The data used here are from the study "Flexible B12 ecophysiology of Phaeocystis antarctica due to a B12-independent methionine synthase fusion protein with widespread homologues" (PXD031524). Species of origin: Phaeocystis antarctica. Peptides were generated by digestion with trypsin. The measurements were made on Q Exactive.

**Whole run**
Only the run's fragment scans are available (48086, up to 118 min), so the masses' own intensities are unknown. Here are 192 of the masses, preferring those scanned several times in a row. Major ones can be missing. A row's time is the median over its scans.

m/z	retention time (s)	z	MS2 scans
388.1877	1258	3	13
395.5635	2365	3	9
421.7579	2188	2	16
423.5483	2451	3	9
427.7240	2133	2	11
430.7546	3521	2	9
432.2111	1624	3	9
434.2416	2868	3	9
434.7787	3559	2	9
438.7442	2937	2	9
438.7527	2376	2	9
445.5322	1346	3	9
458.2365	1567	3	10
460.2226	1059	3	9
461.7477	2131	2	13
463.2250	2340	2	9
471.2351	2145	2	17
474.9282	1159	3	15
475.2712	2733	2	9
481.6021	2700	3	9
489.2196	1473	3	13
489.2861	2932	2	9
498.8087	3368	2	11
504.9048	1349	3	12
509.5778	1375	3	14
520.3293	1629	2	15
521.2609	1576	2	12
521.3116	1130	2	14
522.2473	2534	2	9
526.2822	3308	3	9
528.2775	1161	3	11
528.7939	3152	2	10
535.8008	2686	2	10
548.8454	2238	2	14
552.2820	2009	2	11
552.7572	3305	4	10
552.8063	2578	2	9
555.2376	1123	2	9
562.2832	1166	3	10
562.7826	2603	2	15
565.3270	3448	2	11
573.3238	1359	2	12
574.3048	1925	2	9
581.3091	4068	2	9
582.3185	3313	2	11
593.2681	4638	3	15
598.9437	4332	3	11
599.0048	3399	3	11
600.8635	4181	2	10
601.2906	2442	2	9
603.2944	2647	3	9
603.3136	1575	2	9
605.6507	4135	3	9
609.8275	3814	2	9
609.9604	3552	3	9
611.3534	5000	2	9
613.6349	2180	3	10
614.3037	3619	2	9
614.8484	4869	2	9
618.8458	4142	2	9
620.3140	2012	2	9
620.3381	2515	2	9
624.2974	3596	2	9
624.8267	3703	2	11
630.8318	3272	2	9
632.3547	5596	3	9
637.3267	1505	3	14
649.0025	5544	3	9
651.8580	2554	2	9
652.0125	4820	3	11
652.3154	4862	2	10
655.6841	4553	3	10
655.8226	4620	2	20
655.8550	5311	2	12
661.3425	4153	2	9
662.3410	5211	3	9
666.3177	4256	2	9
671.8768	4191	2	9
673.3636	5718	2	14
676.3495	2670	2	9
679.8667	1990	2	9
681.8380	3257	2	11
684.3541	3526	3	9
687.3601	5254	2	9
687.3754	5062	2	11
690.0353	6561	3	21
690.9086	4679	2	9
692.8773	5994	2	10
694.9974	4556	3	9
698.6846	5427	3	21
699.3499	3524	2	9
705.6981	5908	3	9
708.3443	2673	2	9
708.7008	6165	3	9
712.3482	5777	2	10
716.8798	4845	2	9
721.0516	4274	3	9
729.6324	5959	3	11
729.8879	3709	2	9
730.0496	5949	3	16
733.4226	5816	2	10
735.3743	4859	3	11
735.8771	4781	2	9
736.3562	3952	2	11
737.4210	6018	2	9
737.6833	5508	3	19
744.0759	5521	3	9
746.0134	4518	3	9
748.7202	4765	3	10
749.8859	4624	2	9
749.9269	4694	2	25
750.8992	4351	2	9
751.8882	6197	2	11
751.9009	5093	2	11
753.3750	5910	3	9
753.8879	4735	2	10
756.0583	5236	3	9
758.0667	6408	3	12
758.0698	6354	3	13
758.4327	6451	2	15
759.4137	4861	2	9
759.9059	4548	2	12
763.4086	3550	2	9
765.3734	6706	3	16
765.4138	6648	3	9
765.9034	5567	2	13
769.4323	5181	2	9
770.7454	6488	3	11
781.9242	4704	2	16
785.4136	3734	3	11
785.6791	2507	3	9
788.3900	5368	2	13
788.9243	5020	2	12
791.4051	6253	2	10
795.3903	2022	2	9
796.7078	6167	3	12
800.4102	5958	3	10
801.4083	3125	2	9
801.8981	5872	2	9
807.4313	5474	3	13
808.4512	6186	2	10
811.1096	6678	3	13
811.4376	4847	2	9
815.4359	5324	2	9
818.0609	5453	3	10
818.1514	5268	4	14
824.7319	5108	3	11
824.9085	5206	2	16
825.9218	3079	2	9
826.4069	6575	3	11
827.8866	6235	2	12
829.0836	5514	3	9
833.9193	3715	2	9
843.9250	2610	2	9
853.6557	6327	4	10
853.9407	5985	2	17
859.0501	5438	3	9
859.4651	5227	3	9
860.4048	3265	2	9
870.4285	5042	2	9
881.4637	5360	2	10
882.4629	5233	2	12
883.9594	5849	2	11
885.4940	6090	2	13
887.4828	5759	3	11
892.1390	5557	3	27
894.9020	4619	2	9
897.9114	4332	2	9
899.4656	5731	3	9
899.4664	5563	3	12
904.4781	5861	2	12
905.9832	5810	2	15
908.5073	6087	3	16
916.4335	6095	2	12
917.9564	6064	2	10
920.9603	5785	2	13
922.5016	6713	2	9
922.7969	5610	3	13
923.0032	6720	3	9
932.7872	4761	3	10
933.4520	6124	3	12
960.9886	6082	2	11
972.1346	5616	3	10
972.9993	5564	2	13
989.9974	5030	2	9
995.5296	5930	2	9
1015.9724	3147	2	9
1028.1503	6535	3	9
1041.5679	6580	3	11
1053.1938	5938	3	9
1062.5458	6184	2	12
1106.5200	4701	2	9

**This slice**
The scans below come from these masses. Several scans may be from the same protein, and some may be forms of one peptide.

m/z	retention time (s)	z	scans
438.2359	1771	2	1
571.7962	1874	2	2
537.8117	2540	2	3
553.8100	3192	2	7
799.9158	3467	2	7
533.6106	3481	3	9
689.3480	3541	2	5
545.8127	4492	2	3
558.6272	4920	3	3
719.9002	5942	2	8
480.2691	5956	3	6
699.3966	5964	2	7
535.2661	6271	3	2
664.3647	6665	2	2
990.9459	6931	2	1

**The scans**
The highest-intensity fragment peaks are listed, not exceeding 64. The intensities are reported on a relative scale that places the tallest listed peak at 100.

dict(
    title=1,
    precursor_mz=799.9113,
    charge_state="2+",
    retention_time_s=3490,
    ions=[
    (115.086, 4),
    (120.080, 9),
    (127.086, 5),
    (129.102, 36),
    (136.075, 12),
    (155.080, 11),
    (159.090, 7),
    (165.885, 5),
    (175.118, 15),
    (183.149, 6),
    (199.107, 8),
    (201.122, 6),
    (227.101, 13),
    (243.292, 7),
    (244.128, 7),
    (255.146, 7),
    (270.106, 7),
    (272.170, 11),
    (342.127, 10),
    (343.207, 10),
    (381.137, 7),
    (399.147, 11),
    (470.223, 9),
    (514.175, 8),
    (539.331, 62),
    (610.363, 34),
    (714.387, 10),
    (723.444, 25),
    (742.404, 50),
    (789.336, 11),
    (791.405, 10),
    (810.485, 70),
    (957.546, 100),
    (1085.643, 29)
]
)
Rank 1: DGPEDKFSLAPVAPR, high
Protein: Phosphoglycerate kinase (PANT1444_LOCUS16923, A0A7S0F4H3)
Interpreted peaks:
y1: 175.118
y2: 272.170
y3: 343.207
y5: 539.331
y6: 610.363
y7: 723.444
y8: 810.485
y9: 957.546
y10: 1085.643
y14(2+): 742.404
b3: 270.106
b4: 399.147
b5: 514.175
b7: 789.336
y2-NH3: 255.146
b4-H2O: 381.137
internal GP-CO: 127.086
internal GP: 155.080
internal PE-CO: 199.107
internal SL: 201.122
internal PE: 227.101
internal DK: 244.128
internal PED: 342.127
internal PEDK: 470.223
F immonium: 120.080

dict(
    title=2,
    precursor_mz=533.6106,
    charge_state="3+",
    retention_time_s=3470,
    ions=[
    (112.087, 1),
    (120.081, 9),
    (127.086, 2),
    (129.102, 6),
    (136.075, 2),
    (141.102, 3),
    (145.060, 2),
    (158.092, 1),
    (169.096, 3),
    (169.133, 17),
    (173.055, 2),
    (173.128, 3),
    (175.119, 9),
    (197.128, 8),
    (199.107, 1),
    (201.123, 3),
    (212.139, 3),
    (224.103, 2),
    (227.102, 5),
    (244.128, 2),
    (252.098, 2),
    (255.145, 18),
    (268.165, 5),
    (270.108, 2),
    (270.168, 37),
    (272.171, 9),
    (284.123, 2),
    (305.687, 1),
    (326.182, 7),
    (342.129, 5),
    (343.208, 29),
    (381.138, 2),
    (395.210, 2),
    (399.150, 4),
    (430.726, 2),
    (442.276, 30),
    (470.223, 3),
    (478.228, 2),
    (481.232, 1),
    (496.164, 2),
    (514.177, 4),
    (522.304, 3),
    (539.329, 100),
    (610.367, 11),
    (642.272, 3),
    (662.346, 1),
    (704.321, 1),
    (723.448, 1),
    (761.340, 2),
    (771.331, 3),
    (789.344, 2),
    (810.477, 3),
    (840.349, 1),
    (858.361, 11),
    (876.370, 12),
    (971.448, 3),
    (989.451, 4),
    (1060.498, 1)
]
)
Same neutral mass as scan 1, in a different charge state and at about the same time. The peaks in common include that scan's b7, y1, y2, y3, y5, y6, y7 and y8.
Rank 1: DGPEDKFSLAPVAPR, high
Protein: Phosphoglycerate kinase (PANT1444_LOCUS16923, A0A7S0F4H3)
Interpreted peaks:
y1: 175.119
y2: 272.171
y3: 343.208
y4: 442.276
y5: 539.329
y5(2+): 270.168
y6: 610.367
y6(2+): 305.687
y7: 723.448
y8: 810.477
b2: 173.055
b3: 270.108
b4: 399.150
b5: 514.177
b6: 642.272
b7: 789.344
b8: 876.370
b9: 989.451
b10: 1060.498
y1-NH3: 158.092
y2-NH3: 255.145
y3-NH3: 326.182
y5-NH3: 522.304
b3-H2O: 252.098
b4-H2O: 381.138
b5-H2O: 496.164
b7-H2O: 771.331
b8-H2O: 858.361
b9-H2O: 971.448
a2: 145.060
a7: 761.340
internal AP-CO: 141.102
internal AP: 169.096
internal PV-CO: 169.133
internal SL-CO: 173.128
internal PV: 197.128
internal PE-CO: 199.107
internal SL: 201.123
internal PE: 227.102
internal DK: 244.128
internal APV: 268.165
internal GPE: 284.123
internal PED: 342.129
internal PEDK: 470.223
internal DKFS: 478.228
internal PEDKFS: 704.321
R-NH3 immonium: 112.087
F immonium: 120.081

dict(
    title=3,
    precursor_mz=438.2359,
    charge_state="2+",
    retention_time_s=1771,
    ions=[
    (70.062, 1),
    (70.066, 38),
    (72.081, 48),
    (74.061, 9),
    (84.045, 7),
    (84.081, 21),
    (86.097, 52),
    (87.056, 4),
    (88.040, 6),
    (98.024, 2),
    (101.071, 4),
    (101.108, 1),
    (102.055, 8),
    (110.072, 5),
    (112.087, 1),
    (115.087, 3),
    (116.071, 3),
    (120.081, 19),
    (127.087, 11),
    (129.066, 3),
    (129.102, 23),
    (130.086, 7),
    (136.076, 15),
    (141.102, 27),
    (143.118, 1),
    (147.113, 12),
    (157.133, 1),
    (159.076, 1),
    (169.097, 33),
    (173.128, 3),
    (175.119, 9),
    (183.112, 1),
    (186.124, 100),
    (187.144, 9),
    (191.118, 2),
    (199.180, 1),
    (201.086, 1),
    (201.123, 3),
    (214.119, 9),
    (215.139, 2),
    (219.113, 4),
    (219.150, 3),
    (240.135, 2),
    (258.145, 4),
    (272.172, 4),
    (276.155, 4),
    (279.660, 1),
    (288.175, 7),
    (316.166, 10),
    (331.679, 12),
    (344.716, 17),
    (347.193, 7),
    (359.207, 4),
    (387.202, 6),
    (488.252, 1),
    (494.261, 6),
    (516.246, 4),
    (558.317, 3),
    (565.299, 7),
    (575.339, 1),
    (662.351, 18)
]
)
Rank 1: NVPAFAEK, high
Protein: Phosphoglycerate kinase (PANT1444_LOCUS16923, A0A7S0F4H3)
Interpreted peaks:
y1: 147.113
y2: 276.155
y3: 347.193
y4: 494.261
y5: 565.299
y6: 662.351
y6(2+): 331.679
b2: 214.119
y1-H2O: 129.102
y1-NH3: 130.086
y2-H2O: 258.145
a1: 87.056
a2: 186.124
internal PA-CO: 141.102
internal PA: 169.097
internal AF-CO: 191.118
internal AE: 201.086
internal AF: 219.113
internal PAF: 316.166
internal PAFA: 387.202
internal PAFAE: 516.246
P immonium: 70.066
V immonium: 72.081
E-H2O immonium: 84.045
K-NH3 immonium: 84.081
K immonium: 101.108
E immonium: 102.055
F immonium: 120.081

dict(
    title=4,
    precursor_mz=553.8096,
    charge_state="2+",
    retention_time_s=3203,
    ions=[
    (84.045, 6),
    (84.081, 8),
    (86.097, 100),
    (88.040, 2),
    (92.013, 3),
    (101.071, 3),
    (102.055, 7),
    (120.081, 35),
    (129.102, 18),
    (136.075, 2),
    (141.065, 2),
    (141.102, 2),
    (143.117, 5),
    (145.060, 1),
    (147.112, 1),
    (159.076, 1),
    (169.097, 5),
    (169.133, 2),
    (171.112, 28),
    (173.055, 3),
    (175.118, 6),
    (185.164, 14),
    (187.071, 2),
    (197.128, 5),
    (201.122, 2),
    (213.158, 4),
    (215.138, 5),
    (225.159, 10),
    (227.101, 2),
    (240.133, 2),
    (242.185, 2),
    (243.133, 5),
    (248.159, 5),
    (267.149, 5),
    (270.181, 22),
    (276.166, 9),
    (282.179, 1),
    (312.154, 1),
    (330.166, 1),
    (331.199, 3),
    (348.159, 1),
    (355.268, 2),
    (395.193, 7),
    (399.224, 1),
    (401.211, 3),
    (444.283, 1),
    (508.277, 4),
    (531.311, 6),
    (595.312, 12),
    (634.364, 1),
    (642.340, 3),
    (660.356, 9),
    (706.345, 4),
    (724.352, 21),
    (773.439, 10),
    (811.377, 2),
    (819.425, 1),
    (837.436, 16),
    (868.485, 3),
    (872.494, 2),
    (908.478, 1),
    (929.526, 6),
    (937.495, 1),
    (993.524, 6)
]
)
Rank 1: IGVIESLM(ox)TK, high
Protein: Phosphoglycerate kinase (PANT1444_LOCUS16923, A0A7S0F4H3)
Interpreted peaks:
y1: 147.112
y2: 248.159
y3: 395.193
y4: 508.277
y5: 595.312
y6: 724.352
y7: 837.436
y9: 993.524
b2: 171.112
b3: 270.181
y1-H2O: 129.102
y4-CH4SO: 444.283
y5-CH4SO: 531.311
y6-CH4SO: 660.356
y6-H2O: 706.345
y7-CH4SO: 773.439
y7-H2O: 819.425
y9-CH4SO: 929.526
a2: 143.117
a3: 242.185
internal VI-CO: 185.164
internal SL: 201.122
internal VI: 213.158
internal IE-CO: 215.138
internal IE: 243.133
internal IES-H2O: 312.154
internal IES: 330.166
internal SLM(ox): 348.159
internal GVIE: 399.224
E-H2O immonium: 84.045
K-NH3 immonium: 84.081
L/I immonium: 86.097
E immonium: 102.055

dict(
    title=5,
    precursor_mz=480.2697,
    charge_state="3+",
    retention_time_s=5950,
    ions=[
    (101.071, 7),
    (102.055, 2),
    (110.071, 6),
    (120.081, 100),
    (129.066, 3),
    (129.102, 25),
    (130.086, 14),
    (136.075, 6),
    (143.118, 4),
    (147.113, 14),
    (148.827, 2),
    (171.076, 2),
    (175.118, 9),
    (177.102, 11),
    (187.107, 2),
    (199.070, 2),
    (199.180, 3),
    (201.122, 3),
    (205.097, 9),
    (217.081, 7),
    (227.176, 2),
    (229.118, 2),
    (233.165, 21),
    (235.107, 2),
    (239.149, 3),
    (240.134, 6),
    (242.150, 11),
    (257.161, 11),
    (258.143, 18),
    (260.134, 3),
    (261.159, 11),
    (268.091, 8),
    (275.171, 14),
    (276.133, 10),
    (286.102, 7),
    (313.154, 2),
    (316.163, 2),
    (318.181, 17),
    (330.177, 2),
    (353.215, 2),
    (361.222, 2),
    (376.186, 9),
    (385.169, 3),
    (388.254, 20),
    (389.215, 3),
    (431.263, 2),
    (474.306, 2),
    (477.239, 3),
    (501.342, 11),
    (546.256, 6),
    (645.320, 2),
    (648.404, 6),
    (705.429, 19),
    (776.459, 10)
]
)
Rank 1: FLDTSVAGFLLQK, high
Protein: Phosphoglycerate kinase (PANT1444_LOCUS16923, A0A7S0F4H3)
Interpreted peaks:
y1: 147.113
y2: 275.171
y3: 388.254
y4: 501.342
y5: 648.404
y6: 705.429
y6(2+): 353.215
y7: 776.459
b2: 261.159
b3: 376.186
b4: 477.239
y1-H2O: 129.102
y1-NH3: 130.086
y2-H2O: 257.161
y2-NH3: 258.143
b5-H2O: 546.256
b6-H2O: 645.320
a2: 233.165
internal AG: 129.066
internal GF-CO: 177.102
internal SV: 187.107
internal DT-H2O: 199.070
internal LL-CO: 199.180
internal LD-CO: 201.122
internal GF: 205.097
internal DT: 217.081
internal LL: 227.176
internal LD: 229.118
internal LQ: 242.150
internal AGF: 276.133
internal GFL: 318.181
internal AGFL: 389.215
internal GFLL: 431.263
Q immonium: 101.071
F immonium: 120.081

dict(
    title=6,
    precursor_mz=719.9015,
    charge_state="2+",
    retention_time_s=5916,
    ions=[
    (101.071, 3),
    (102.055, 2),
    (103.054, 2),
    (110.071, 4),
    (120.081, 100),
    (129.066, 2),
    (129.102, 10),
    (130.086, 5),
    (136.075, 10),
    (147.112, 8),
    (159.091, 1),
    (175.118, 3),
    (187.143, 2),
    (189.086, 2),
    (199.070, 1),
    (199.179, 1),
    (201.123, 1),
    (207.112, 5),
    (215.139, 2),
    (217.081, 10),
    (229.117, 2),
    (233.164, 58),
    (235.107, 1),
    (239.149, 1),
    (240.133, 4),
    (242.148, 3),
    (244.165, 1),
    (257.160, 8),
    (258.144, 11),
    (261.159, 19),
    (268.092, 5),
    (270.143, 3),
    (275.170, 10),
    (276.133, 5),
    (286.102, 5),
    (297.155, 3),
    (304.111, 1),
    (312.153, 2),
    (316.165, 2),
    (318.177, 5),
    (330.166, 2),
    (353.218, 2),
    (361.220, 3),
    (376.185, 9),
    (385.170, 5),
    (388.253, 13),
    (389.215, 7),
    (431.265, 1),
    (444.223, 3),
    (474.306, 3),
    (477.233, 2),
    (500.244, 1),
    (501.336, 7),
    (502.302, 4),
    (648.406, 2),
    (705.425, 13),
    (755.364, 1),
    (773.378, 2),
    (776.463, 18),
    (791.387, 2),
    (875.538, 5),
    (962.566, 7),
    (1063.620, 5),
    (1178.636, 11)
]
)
The same neutral mass as scan 5, in a different charge state. Recurring here: scan 5's y1, y2, y3, y4, y5, y6, y6(2+) and y7.
Rank 1: FLDTSVAGFLLQK, high
Protein: Phosphoglycerate kinase (PANT1444_LOCUS16923, A0A7S0F4H3)
Interpreted peaks:
y1: 147.112
y2: 275.170
y3: 388.253
y4: 501.336
y5: 648.406
y6: 705.425
y6(2+): 353.218
y7: 776.463
y8: 875.538
y9: 962.566
y10: 1063.620
y11: 1178.636
b2: 261.159
b3: 376.185
b4: 477.233
b8: 791.387
y1-H2O: 129.102
y1-NH3: 130.086
y2-H2O: 257.160
y2-NH3: 258.144
b8-H2O: 773.378
a2: 233.164
internal AG: 129.066
internal TS: 189.086
internal DT-H2O: 199.070
internal LD-CO: 201.123
internal DT: 217.081
internal LD: 229.117
internal LQ: 242.148
internal AGF: 276.133
internal DTS-H2O: 286.102
internal DTS: 304.111
internal LDT-H2O: 312.153
internal GFL: 318.177
internal LDT: 330.166
internal AGFL: 389.215
internal GFLL: 431.265
internal FLLQ: 502.302
Q immonium: 101.071
F immonium: 120.081

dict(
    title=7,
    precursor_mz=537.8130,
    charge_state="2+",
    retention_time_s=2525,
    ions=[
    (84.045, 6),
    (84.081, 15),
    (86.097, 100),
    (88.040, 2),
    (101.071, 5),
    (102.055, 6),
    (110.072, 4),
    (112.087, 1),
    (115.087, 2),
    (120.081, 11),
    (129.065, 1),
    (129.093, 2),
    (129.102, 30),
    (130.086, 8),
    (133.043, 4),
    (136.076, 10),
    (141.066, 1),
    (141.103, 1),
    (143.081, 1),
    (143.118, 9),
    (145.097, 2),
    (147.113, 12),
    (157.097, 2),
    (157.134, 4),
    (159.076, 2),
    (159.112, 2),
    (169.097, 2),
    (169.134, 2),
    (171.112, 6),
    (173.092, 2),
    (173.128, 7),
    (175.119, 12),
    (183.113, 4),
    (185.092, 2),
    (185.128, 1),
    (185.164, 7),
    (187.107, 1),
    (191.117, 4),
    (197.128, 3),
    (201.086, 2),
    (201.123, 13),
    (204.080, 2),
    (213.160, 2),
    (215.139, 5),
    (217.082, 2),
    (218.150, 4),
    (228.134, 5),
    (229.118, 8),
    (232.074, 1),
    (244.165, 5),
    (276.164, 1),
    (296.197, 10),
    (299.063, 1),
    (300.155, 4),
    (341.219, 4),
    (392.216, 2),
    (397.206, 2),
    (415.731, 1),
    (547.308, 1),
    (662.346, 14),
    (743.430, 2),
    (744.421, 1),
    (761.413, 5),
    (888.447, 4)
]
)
Rank 1: LSLVGAAASSAK, high
Protein: Uncharacterized protein (PANT1444_LOCUS19115, A0A7S0NDW9)
Interpreted peaks:
y1: 147.113
y2: 218.150
y4: 392.216
y8: 662.346
y9: 761.413
b2: 201.123
y1-H2O: 129.102
y1-NH3: 130.086
b2-H2O: 183.113
b3-H2O: 296.197
a2: 173.128
internal GA-CO: 101.071
internal AA-CO: 115.087
internal GA: 129.065
internal AS-H2O: 141.066
internal AA: 143.081
internal VG: 157.097
internal AS: 159.076
internal LV-CO: 185.164
internal LV: 213.160
internal VGA: 228.134
internal LVGA: 341.219
K-NH3 immonium: 84.081
L/I immonium: 86.097

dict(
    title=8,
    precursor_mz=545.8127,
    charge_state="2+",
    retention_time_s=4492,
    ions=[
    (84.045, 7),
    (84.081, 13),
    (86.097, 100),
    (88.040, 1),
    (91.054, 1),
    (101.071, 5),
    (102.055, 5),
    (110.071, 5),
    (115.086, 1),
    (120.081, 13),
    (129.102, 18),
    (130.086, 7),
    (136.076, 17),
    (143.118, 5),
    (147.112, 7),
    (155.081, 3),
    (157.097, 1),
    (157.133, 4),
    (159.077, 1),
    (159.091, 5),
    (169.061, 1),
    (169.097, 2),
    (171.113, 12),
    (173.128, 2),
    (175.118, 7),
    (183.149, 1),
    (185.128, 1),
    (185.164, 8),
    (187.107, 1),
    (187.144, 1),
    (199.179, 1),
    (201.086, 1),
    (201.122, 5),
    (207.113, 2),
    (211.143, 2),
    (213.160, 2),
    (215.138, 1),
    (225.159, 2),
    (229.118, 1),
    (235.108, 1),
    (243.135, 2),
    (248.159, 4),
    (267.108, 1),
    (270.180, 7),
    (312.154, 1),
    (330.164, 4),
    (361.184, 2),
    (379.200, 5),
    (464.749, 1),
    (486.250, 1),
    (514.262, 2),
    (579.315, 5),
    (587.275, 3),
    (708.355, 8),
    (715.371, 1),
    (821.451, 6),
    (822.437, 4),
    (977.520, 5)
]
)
Compared with scan 4, this peptide measures about 15.99 Da lighter. Shared peaks include that scan's b2, b3, y1 and y2. Shifted by that mass: scan 4's y3 to 379.200, y5 to 579.315, y6 to 708.355, y7 to 821.451, y9 to 977.520.
Rank 1: IGVIESLMTK, high
Protein: Phosphoglycerate kinase (PANT1444_LOCUS16923, A0A7S0F4H3)
Interpreted peaks:
y1: 147.112
y2: 248.159
y3: 379.200
y5: 579.315
y6: 708.355
y7: 821.451
y9: 977.520
b2: 171.113
b3: 270.180
y1-H2O: 129.102
y1-NH3: 130.086
y3-H2O: 361.184
a2: 143.118
internal GV: 157.097
internal SL-CO: 173.128
internal VI-CO: 185.164
internal SL: 201.122
internal VI: 213.160
internal IE-CO: 215.138
internal IE: 243.135
internal IES-H2O: 312.154
internal IES: 330.164
E-H2O immonium: 84.045
K-NH3 immonium: 84.081
L/I immonium: 86.097
E immonium: 102.055

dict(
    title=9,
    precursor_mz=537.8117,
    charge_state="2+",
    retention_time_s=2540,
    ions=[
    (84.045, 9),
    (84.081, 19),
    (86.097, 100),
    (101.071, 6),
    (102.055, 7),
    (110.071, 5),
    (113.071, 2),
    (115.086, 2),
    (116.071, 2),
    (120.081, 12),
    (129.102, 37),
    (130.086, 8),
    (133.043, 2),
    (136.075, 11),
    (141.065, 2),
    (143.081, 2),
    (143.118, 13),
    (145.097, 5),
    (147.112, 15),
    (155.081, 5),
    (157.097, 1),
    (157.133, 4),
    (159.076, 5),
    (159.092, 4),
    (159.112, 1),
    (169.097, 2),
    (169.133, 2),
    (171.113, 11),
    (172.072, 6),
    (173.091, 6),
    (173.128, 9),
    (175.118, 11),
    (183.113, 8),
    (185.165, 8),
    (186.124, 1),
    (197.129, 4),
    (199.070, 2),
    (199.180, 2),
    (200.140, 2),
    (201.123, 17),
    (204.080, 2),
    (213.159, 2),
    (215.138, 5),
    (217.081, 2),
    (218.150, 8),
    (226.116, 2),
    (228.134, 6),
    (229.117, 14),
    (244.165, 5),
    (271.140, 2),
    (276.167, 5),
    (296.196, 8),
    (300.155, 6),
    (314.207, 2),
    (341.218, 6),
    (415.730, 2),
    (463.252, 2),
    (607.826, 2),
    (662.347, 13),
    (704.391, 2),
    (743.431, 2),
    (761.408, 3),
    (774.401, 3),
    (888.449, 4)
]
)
Same precursor as scan 7 and at about the same time. The peaks in common include scan 7's b2, y1, y2, y8 and y9.
Rank 1: LSLVGAAASSAK, high
Protein: Uncharacterized protein (PANT1444_LOCUS19115, A0A7S0NDW9)
Interpreted peaks:
y1: 147.112
y2: 218.150
y5: 463.252
y8: 662.347
y9: 761.408
b2: 201.123
b3: 314.207
y1-H2O: 129.102
y1-NH3: 130.086
y2-H2O: 200.140
b2-H2O: 183.113
b3-H2O: 296.196
a2: 173.128
internal AA-CO: 115.086
internal AS-H2O: 141.065
internal AA: 143.081
internal VG: 157.097
internal AS: 159.076
internal LV-CO: 185.165
internal LV: 213.159
internal VGA: 228.134
internal GAAA: 271.140
internal LVGA: 341.218
K-NH3 immonium: 84.081
L/I immonium: 86.097

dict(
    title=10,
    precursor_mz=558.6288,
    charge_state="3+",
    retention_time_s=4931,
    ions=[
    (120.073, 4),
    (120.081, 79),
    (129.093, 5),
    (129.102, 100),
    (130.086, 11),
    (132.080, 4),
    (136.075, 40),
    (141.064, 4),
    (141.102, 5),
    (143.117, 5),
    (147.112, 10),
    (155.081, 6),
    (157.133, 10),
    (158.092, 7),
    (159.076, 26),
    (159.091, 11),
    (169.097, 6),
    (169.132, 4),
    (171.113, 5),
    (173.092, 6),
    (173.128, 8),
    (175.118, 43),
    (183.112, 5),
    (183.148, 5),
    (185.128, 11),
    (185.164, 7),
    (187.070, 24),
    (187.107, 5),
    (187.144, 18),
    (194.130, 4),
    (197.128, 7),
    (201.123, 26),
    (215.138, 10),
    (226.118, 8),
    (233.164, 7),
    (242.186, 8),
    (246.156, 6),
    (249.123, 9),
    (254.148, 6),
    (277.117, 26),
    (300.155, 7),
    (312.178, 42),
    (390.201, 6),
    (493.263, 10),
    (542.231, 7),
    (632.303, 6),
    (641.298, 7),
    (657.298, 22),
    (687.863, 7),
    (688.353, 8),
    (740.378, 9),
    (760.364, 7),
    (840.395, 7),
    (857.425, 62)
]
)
Rank 1: DALFELKPQWAEAR, high
Protein: Amino acid transporter transmembrane domain-containing protein (PANT1444_LOCUS20538, A0A7S0I4N6)
Interpreted peaks:
y1: 175.118
y2: 246.156
y6: 760.364
y7: 857.425
y8(2+): 493.263
y11(2+): 687.863
b2: 187.070
b3: 300.155
y1-NH3: 158.092
y7-NH3: 840.395
a2: 159.076
internal LFE: 390.201
F immonium: 120.081
W immonium: 159.091

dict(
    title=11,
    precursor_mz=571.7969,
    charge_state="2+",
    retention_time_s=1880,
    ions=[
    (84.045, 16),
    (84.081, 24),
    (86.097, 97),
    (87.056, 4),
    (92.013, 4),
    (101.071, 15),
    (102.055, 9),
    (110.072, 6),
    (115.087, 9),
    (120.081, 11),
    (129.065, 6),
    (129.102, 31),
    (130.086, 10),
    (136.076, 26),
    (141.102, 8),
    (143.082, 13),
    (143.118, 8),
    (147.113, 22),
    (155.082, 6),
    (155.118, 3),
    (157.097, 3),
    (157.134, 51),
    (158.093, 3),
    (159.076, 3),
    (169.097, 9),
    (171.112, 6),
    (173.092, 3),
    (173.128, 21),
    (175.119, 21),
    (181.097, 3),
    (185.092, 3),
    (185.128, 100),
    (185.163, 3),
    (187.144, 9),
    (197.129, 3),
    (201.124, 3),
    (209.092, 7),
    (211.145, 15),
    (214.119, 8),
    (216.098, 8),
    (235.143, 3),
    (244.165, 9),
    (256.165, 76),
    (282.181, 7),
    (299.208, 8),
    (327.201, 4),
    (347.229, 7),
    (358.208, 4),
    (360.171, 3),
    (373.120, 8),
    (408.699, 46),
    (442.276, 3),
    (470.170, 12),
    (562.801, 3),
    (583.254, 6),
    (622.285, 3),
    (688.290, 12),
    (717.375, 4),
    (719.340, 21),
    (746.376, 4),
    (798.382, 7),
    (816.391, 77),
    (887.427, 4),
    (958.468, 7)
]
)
Rank 1: LAAAPPC(cam)DLSK, high
Protein: GST N-terminal domain-containing protein (PANT1444_LOCUS16821, A0A7S0HRT5)
Interpreted peaks:
y1: 147.113
y3: 347.229
y5: 622.285
y6: 719.340
y6(2+): 360.171
y7: 816.391
y7(2+): 408.699
y8: 887.427
y9: 958.468
b2: 185.128
b3: 256.165
b4: 327.201
y1-H2O: 129.102
y1-NH3: 130.086
y7-H2O: 798.382
a2: 157.134
a4: 299.208
internal AA-CO: 115.087
internal AP-CO: 141.102
internal AA: 143.082
internal AP: 169.097
internal LS-CO: 173.128
internal LS: 201.124
internal AAA: 214.119
internal PC(cam)D: 373.120
internal PPC(cam)D: 470.170
internal PPC(cam)DL: 583.254
K-NH3 immonium: 84.081
L/I immonium: 86.097

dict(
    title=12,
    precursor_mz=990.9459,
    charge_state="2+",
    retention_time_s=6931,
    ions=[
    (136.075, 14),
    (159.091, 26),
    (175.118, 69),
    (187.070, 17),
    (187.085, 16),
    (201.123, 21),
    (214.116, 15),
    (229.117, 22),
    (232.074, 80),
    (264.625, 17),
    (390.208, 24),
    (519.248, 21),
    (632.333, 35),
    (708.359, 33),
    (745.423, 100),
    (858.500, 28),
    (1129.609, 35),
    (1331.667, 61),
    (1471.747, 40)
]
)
Rank 1: AC(cam)VDGM(ox)SDGDVILLENTR, fairly high
Protein: Phosphoglycerate kinase (PANT1444_LOCUS16923, A0A7S0F4H3)
Interpreted peaks:
y1: 175.118
y3: 390.208
y4: 519.248
y5: 632.333
y6: 745.423
y7: 858.500
y10: 1129.609
y12: 1331.667
b2: 232.074

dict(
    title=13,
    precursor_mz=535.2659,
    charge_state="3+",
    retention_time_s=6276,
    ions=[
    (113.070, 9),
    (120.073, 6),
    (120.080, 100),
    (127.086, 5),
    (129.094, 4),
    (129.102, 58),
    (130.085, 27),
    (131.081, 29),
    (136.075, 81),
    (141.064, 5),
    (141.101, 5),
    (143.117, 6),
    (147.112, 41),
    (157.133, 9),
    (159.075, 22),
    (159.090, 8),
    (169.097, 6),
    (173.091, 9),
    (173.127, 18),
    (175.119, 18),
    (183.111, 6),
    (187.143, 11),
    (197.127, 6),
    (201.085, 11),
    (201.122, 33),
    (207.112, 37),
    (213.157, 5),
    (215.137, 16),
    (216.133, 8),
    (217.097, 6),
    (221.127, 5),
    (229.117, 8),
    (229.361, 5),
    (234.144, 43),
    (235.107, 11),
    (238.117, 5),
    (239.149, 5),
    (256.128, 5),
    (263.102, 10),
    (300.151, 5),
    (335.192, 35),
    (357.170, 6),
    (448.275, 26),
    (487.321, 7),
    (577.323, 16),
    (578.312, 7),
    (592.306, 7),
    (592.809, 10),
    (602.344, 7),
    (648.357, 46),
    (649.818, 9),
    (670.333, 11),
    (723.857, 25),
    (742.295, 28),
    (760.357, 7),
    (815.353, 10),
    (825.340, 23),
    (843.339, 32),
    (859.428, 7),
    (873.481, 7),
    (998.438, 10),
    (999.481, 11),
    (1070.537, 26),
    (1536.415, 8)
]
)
Rank 1: GTFDIADTLAEITSK + a sodium ion in place of a proton (+21.982 Da) (site open), fairly high
Protein: Phosphoglycerate kinase (PANT1444_LOCUS16923, A0A7S0F4H3)
Interpreted peaks:
y1: 147.112
y2: 234.144
y3: 335.192
y4: 448.275
y5: 577.323
y6: 648.357
y9: 999.481
y10: 1070.537
y11(2+): 592.306
y12(2+): 649.818
b2: 159.075
b7: 742.295
b8: 843.339
y1-H2O: 129.102
y1-NH3: 130.085
y2-H2O: 216.133
b2-H2O: 141.064
b8-H2O: 825.340
a2: 131.081
a8: 815.353
internal AE-CO: 173.091
internal TL-CO: 187.143
internal TL-H2O: 197.127
internal AE: 201.085
internal DI-CO: 201.122
internal TL: 215.137
internal DI: 229.117
internal FD-CO: 235.107
internal FD: 263.102
internal DIA: 300.151
F immonium: 120.080
y11(2+) isotope: 592.809

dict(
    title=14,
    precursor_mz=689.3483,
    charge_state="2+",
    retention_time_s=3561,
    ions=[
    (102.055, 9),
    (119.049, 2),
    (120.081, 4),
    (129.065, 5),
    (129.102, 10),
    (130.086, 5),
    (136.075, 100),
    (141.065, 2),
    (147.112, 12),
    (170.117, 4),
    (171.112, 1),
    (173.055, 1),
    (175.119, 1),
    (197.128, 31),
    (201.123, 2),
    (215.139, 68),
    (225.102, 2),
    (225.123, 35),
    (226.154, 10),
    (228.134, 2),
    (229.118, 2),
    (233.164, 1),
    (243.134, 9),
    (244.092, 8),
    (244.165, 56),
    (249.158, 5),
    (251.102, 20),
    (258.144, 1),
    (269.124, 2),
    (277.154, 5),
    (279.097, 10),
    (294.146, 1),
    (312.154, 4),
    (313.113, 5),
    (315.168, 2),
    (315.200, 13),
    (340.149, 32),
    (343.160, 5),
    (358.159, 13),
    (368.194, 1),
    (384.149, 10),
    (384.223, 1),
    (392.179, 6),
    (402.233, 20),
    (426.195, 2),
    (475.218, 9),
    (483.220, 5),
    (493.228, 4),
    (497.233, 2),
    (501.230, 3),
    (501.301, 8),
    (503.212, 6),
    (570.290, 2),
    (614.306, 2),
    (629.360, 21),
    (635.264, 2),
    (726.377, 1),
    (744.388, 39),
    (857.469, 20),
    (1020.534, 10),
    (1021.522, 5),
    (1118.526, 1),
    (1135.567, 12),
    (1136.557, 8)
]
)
Rank 1: ELDYLDGAVSAPK, high
Protein: Phosphoglycerate kinase (PANT1444_LOCUS16923, A0A7S0F4H3)
Interpreted peaks:
y1: 147.112
y2: 244.165
y3: 315.200
y4: 402.233
y5: 501.301
y7: 629.360
y8: 744.388
y9: 857.469
y10: 1020.534
y11: 1135.567
b2: 243.134
b3: 358.159
y1-H2O: 129.102
y1-NH3: 130.086
y2-H2O: 226.154
y4-H2O: 384.223
y8-H2O: 726.377
y11-NH3: 1118.526
b2-H2O: 225.123
b3-H2O: 340.149
b4-H2O: 503.212
a1: 102.055
a2: 215.139
internal GA: 129.065
internal AV: 171.112
internal DG: 173.055
internal LD-CO: 201.123
internal GAV: 228.134
internal LD: 229.118
internal DGA: 244.092
internal YL-CO: 249.158
internal DY-CO: 251.102
internal AVS: 258.144
internal YL: 277.154
internal DY: 279.097
internal GAVS: 315.168
internal DGAV: 343.160
internal LDY: 392.179
Y immonium: 136.075

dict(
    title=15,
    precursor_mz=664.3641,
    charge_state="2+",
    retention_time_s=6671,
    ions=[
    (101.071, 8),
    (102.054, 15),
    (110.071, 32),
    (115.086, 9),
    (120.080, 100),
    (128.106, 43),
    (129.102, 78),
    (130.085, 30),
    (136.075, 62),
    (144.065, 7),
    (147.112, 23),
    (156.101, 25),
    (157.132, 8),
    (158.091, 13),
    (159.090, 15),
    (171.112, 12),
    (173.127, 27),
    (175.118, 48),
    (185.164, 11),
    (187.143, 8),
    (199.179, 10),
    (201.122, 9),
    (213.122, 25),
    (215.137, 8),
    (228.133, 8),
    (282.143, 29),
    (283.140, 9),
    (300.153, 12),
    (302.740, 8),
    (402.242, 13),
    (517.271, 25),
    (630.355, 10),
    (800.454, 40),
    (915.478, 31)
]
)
Rank 1: (ac)-IGSIDGLLDNLR, high
Protein: Protein translocase subunit SecA (PANT1444_LOCUS21995, A0A7S0NGF1)
Interpreted peaks:
y1: 175.118
y3: 402.242
y4: 517.271
y5: 630.355
y7: 800.454
y8: 915.478
b1: 156.101
b2: 213.122
b3: 300.153
y1-NH3: 158.091
b3-H2O: 282.143
a1: 128.106

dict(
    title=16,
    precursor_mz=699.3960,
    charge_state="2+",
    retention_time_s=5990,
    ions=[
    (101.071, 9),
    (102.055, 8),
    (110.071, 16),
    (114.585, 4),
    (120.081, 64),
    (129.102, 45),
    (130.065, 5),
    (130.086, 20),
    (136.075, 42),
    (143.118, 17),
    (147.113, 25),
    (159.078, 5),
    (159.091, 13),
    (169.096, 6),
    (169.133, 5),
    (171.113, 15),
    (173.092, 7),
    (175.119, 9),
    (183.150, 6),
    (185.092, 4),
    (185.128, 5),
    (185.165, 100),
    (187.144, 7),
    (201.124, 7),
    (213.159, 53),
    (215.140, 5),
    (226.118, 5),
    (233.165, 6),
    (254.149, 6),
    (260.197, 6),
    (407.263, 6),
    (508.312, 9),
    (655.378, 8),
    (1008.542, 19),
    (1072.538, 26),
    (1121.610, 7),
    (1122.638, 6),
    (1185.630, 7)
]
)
Rank 1: IVIGGGM(ox)VFTFLK, high
Protein: Phosphoglycerate kinase (PANT1444_LOCUS16923, A0A7S0F4H3)
Interpreted peaks:
y1: 147.113
y2: 260.197
y3: 407.263
y4: 508.312
y5: 655.378
y10: 1072.538
y11: 1185.630
b2: 213.159
y1-H2O: 129.102
y1-NH3: 130.086
y10-CH4SO: 1008.542
a2: 185.165
internal IG-CO: 143.118
internal IG: 171.113
F immonium: 120.081

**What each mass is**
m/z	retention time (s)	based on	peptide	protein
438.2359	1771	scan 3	NVPAFAEK	Phosphoglycerate kinase (A0A7S0F4H3)
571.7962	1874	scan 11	LAAAPPC(cam)DLSK	GST N-terminal domain-containing protein (A0A7S0HRT5)
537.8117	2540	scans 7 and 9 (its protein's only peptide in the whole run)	LSLVGAAASSAK	Uncharacterized protein (A0A7S0NDW9) (rests on one peptide)
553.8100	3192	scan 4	IGVIESLM(ox)TK	Phosphoglycerate kinase (A0A7S0F4H3)
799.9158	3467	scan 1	DGPEDKFSLAPVAPR	Phosphoglycerate kinase (A0A7S0F4H3)
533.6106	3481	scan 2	DGPEDKFSLAPVAPR	Phosphoglycerate kinase (A0A7S0F4H3)
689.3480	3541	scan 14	ELDYLDGAVSAPK	Phosphoglycerate kinase (A0A7S0F4H3)
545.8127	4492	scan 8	IGVIESLMTK	Phosphoglycerate kinase (A0A7S0F4H3)
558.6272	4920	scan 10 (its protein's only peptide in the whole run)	DALFELKPQWAEAR	Amino acid transporter transmembrane domain-containing protein (A0A7S0I4N6) (rests on one peptide)
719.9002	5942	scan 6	FLDTSVAGFLLQK	Phosphoglycerate kinase (A0A7S0F4H3)
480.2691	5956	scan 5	FLDTSVAGFLLQK	Phosphoglycerate kinase (A0A7S0F4H3)
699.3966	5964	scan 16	IVIGGGM(ox)VFTFLK	Phosphoglycerate kinase (A0A7S0F4H3)
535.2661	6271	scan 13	GTFDIADTLAEITSK + a sodium ion in place of a proton (+21.982 Da) (site open)	Phosphoglycerate kinase (A0A7S0F4H3)
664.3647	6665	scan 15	(ac)-IGSIDGLLDNLR	Protein translocase subunit SecA (A0A7S0NGF1)
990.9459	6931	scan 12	AC(cam)VDGM(ox)SDGDVILLENTR	Phosphoglycerate kinase (A0A7S0F4H3)

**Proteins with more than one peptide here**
- Scans 1, 2, 3, 4, 5, 6, 8, 12, 13, 14 and 16: 8 peptides of Phosphoglycerate kinase (PANT1444_LOCUS16923, A0A7S0F4H3). These scans cover residues 103-117, 139-156, 164-171, 200-225, 241-250, 254-266 and 369-383 of its 436 residues.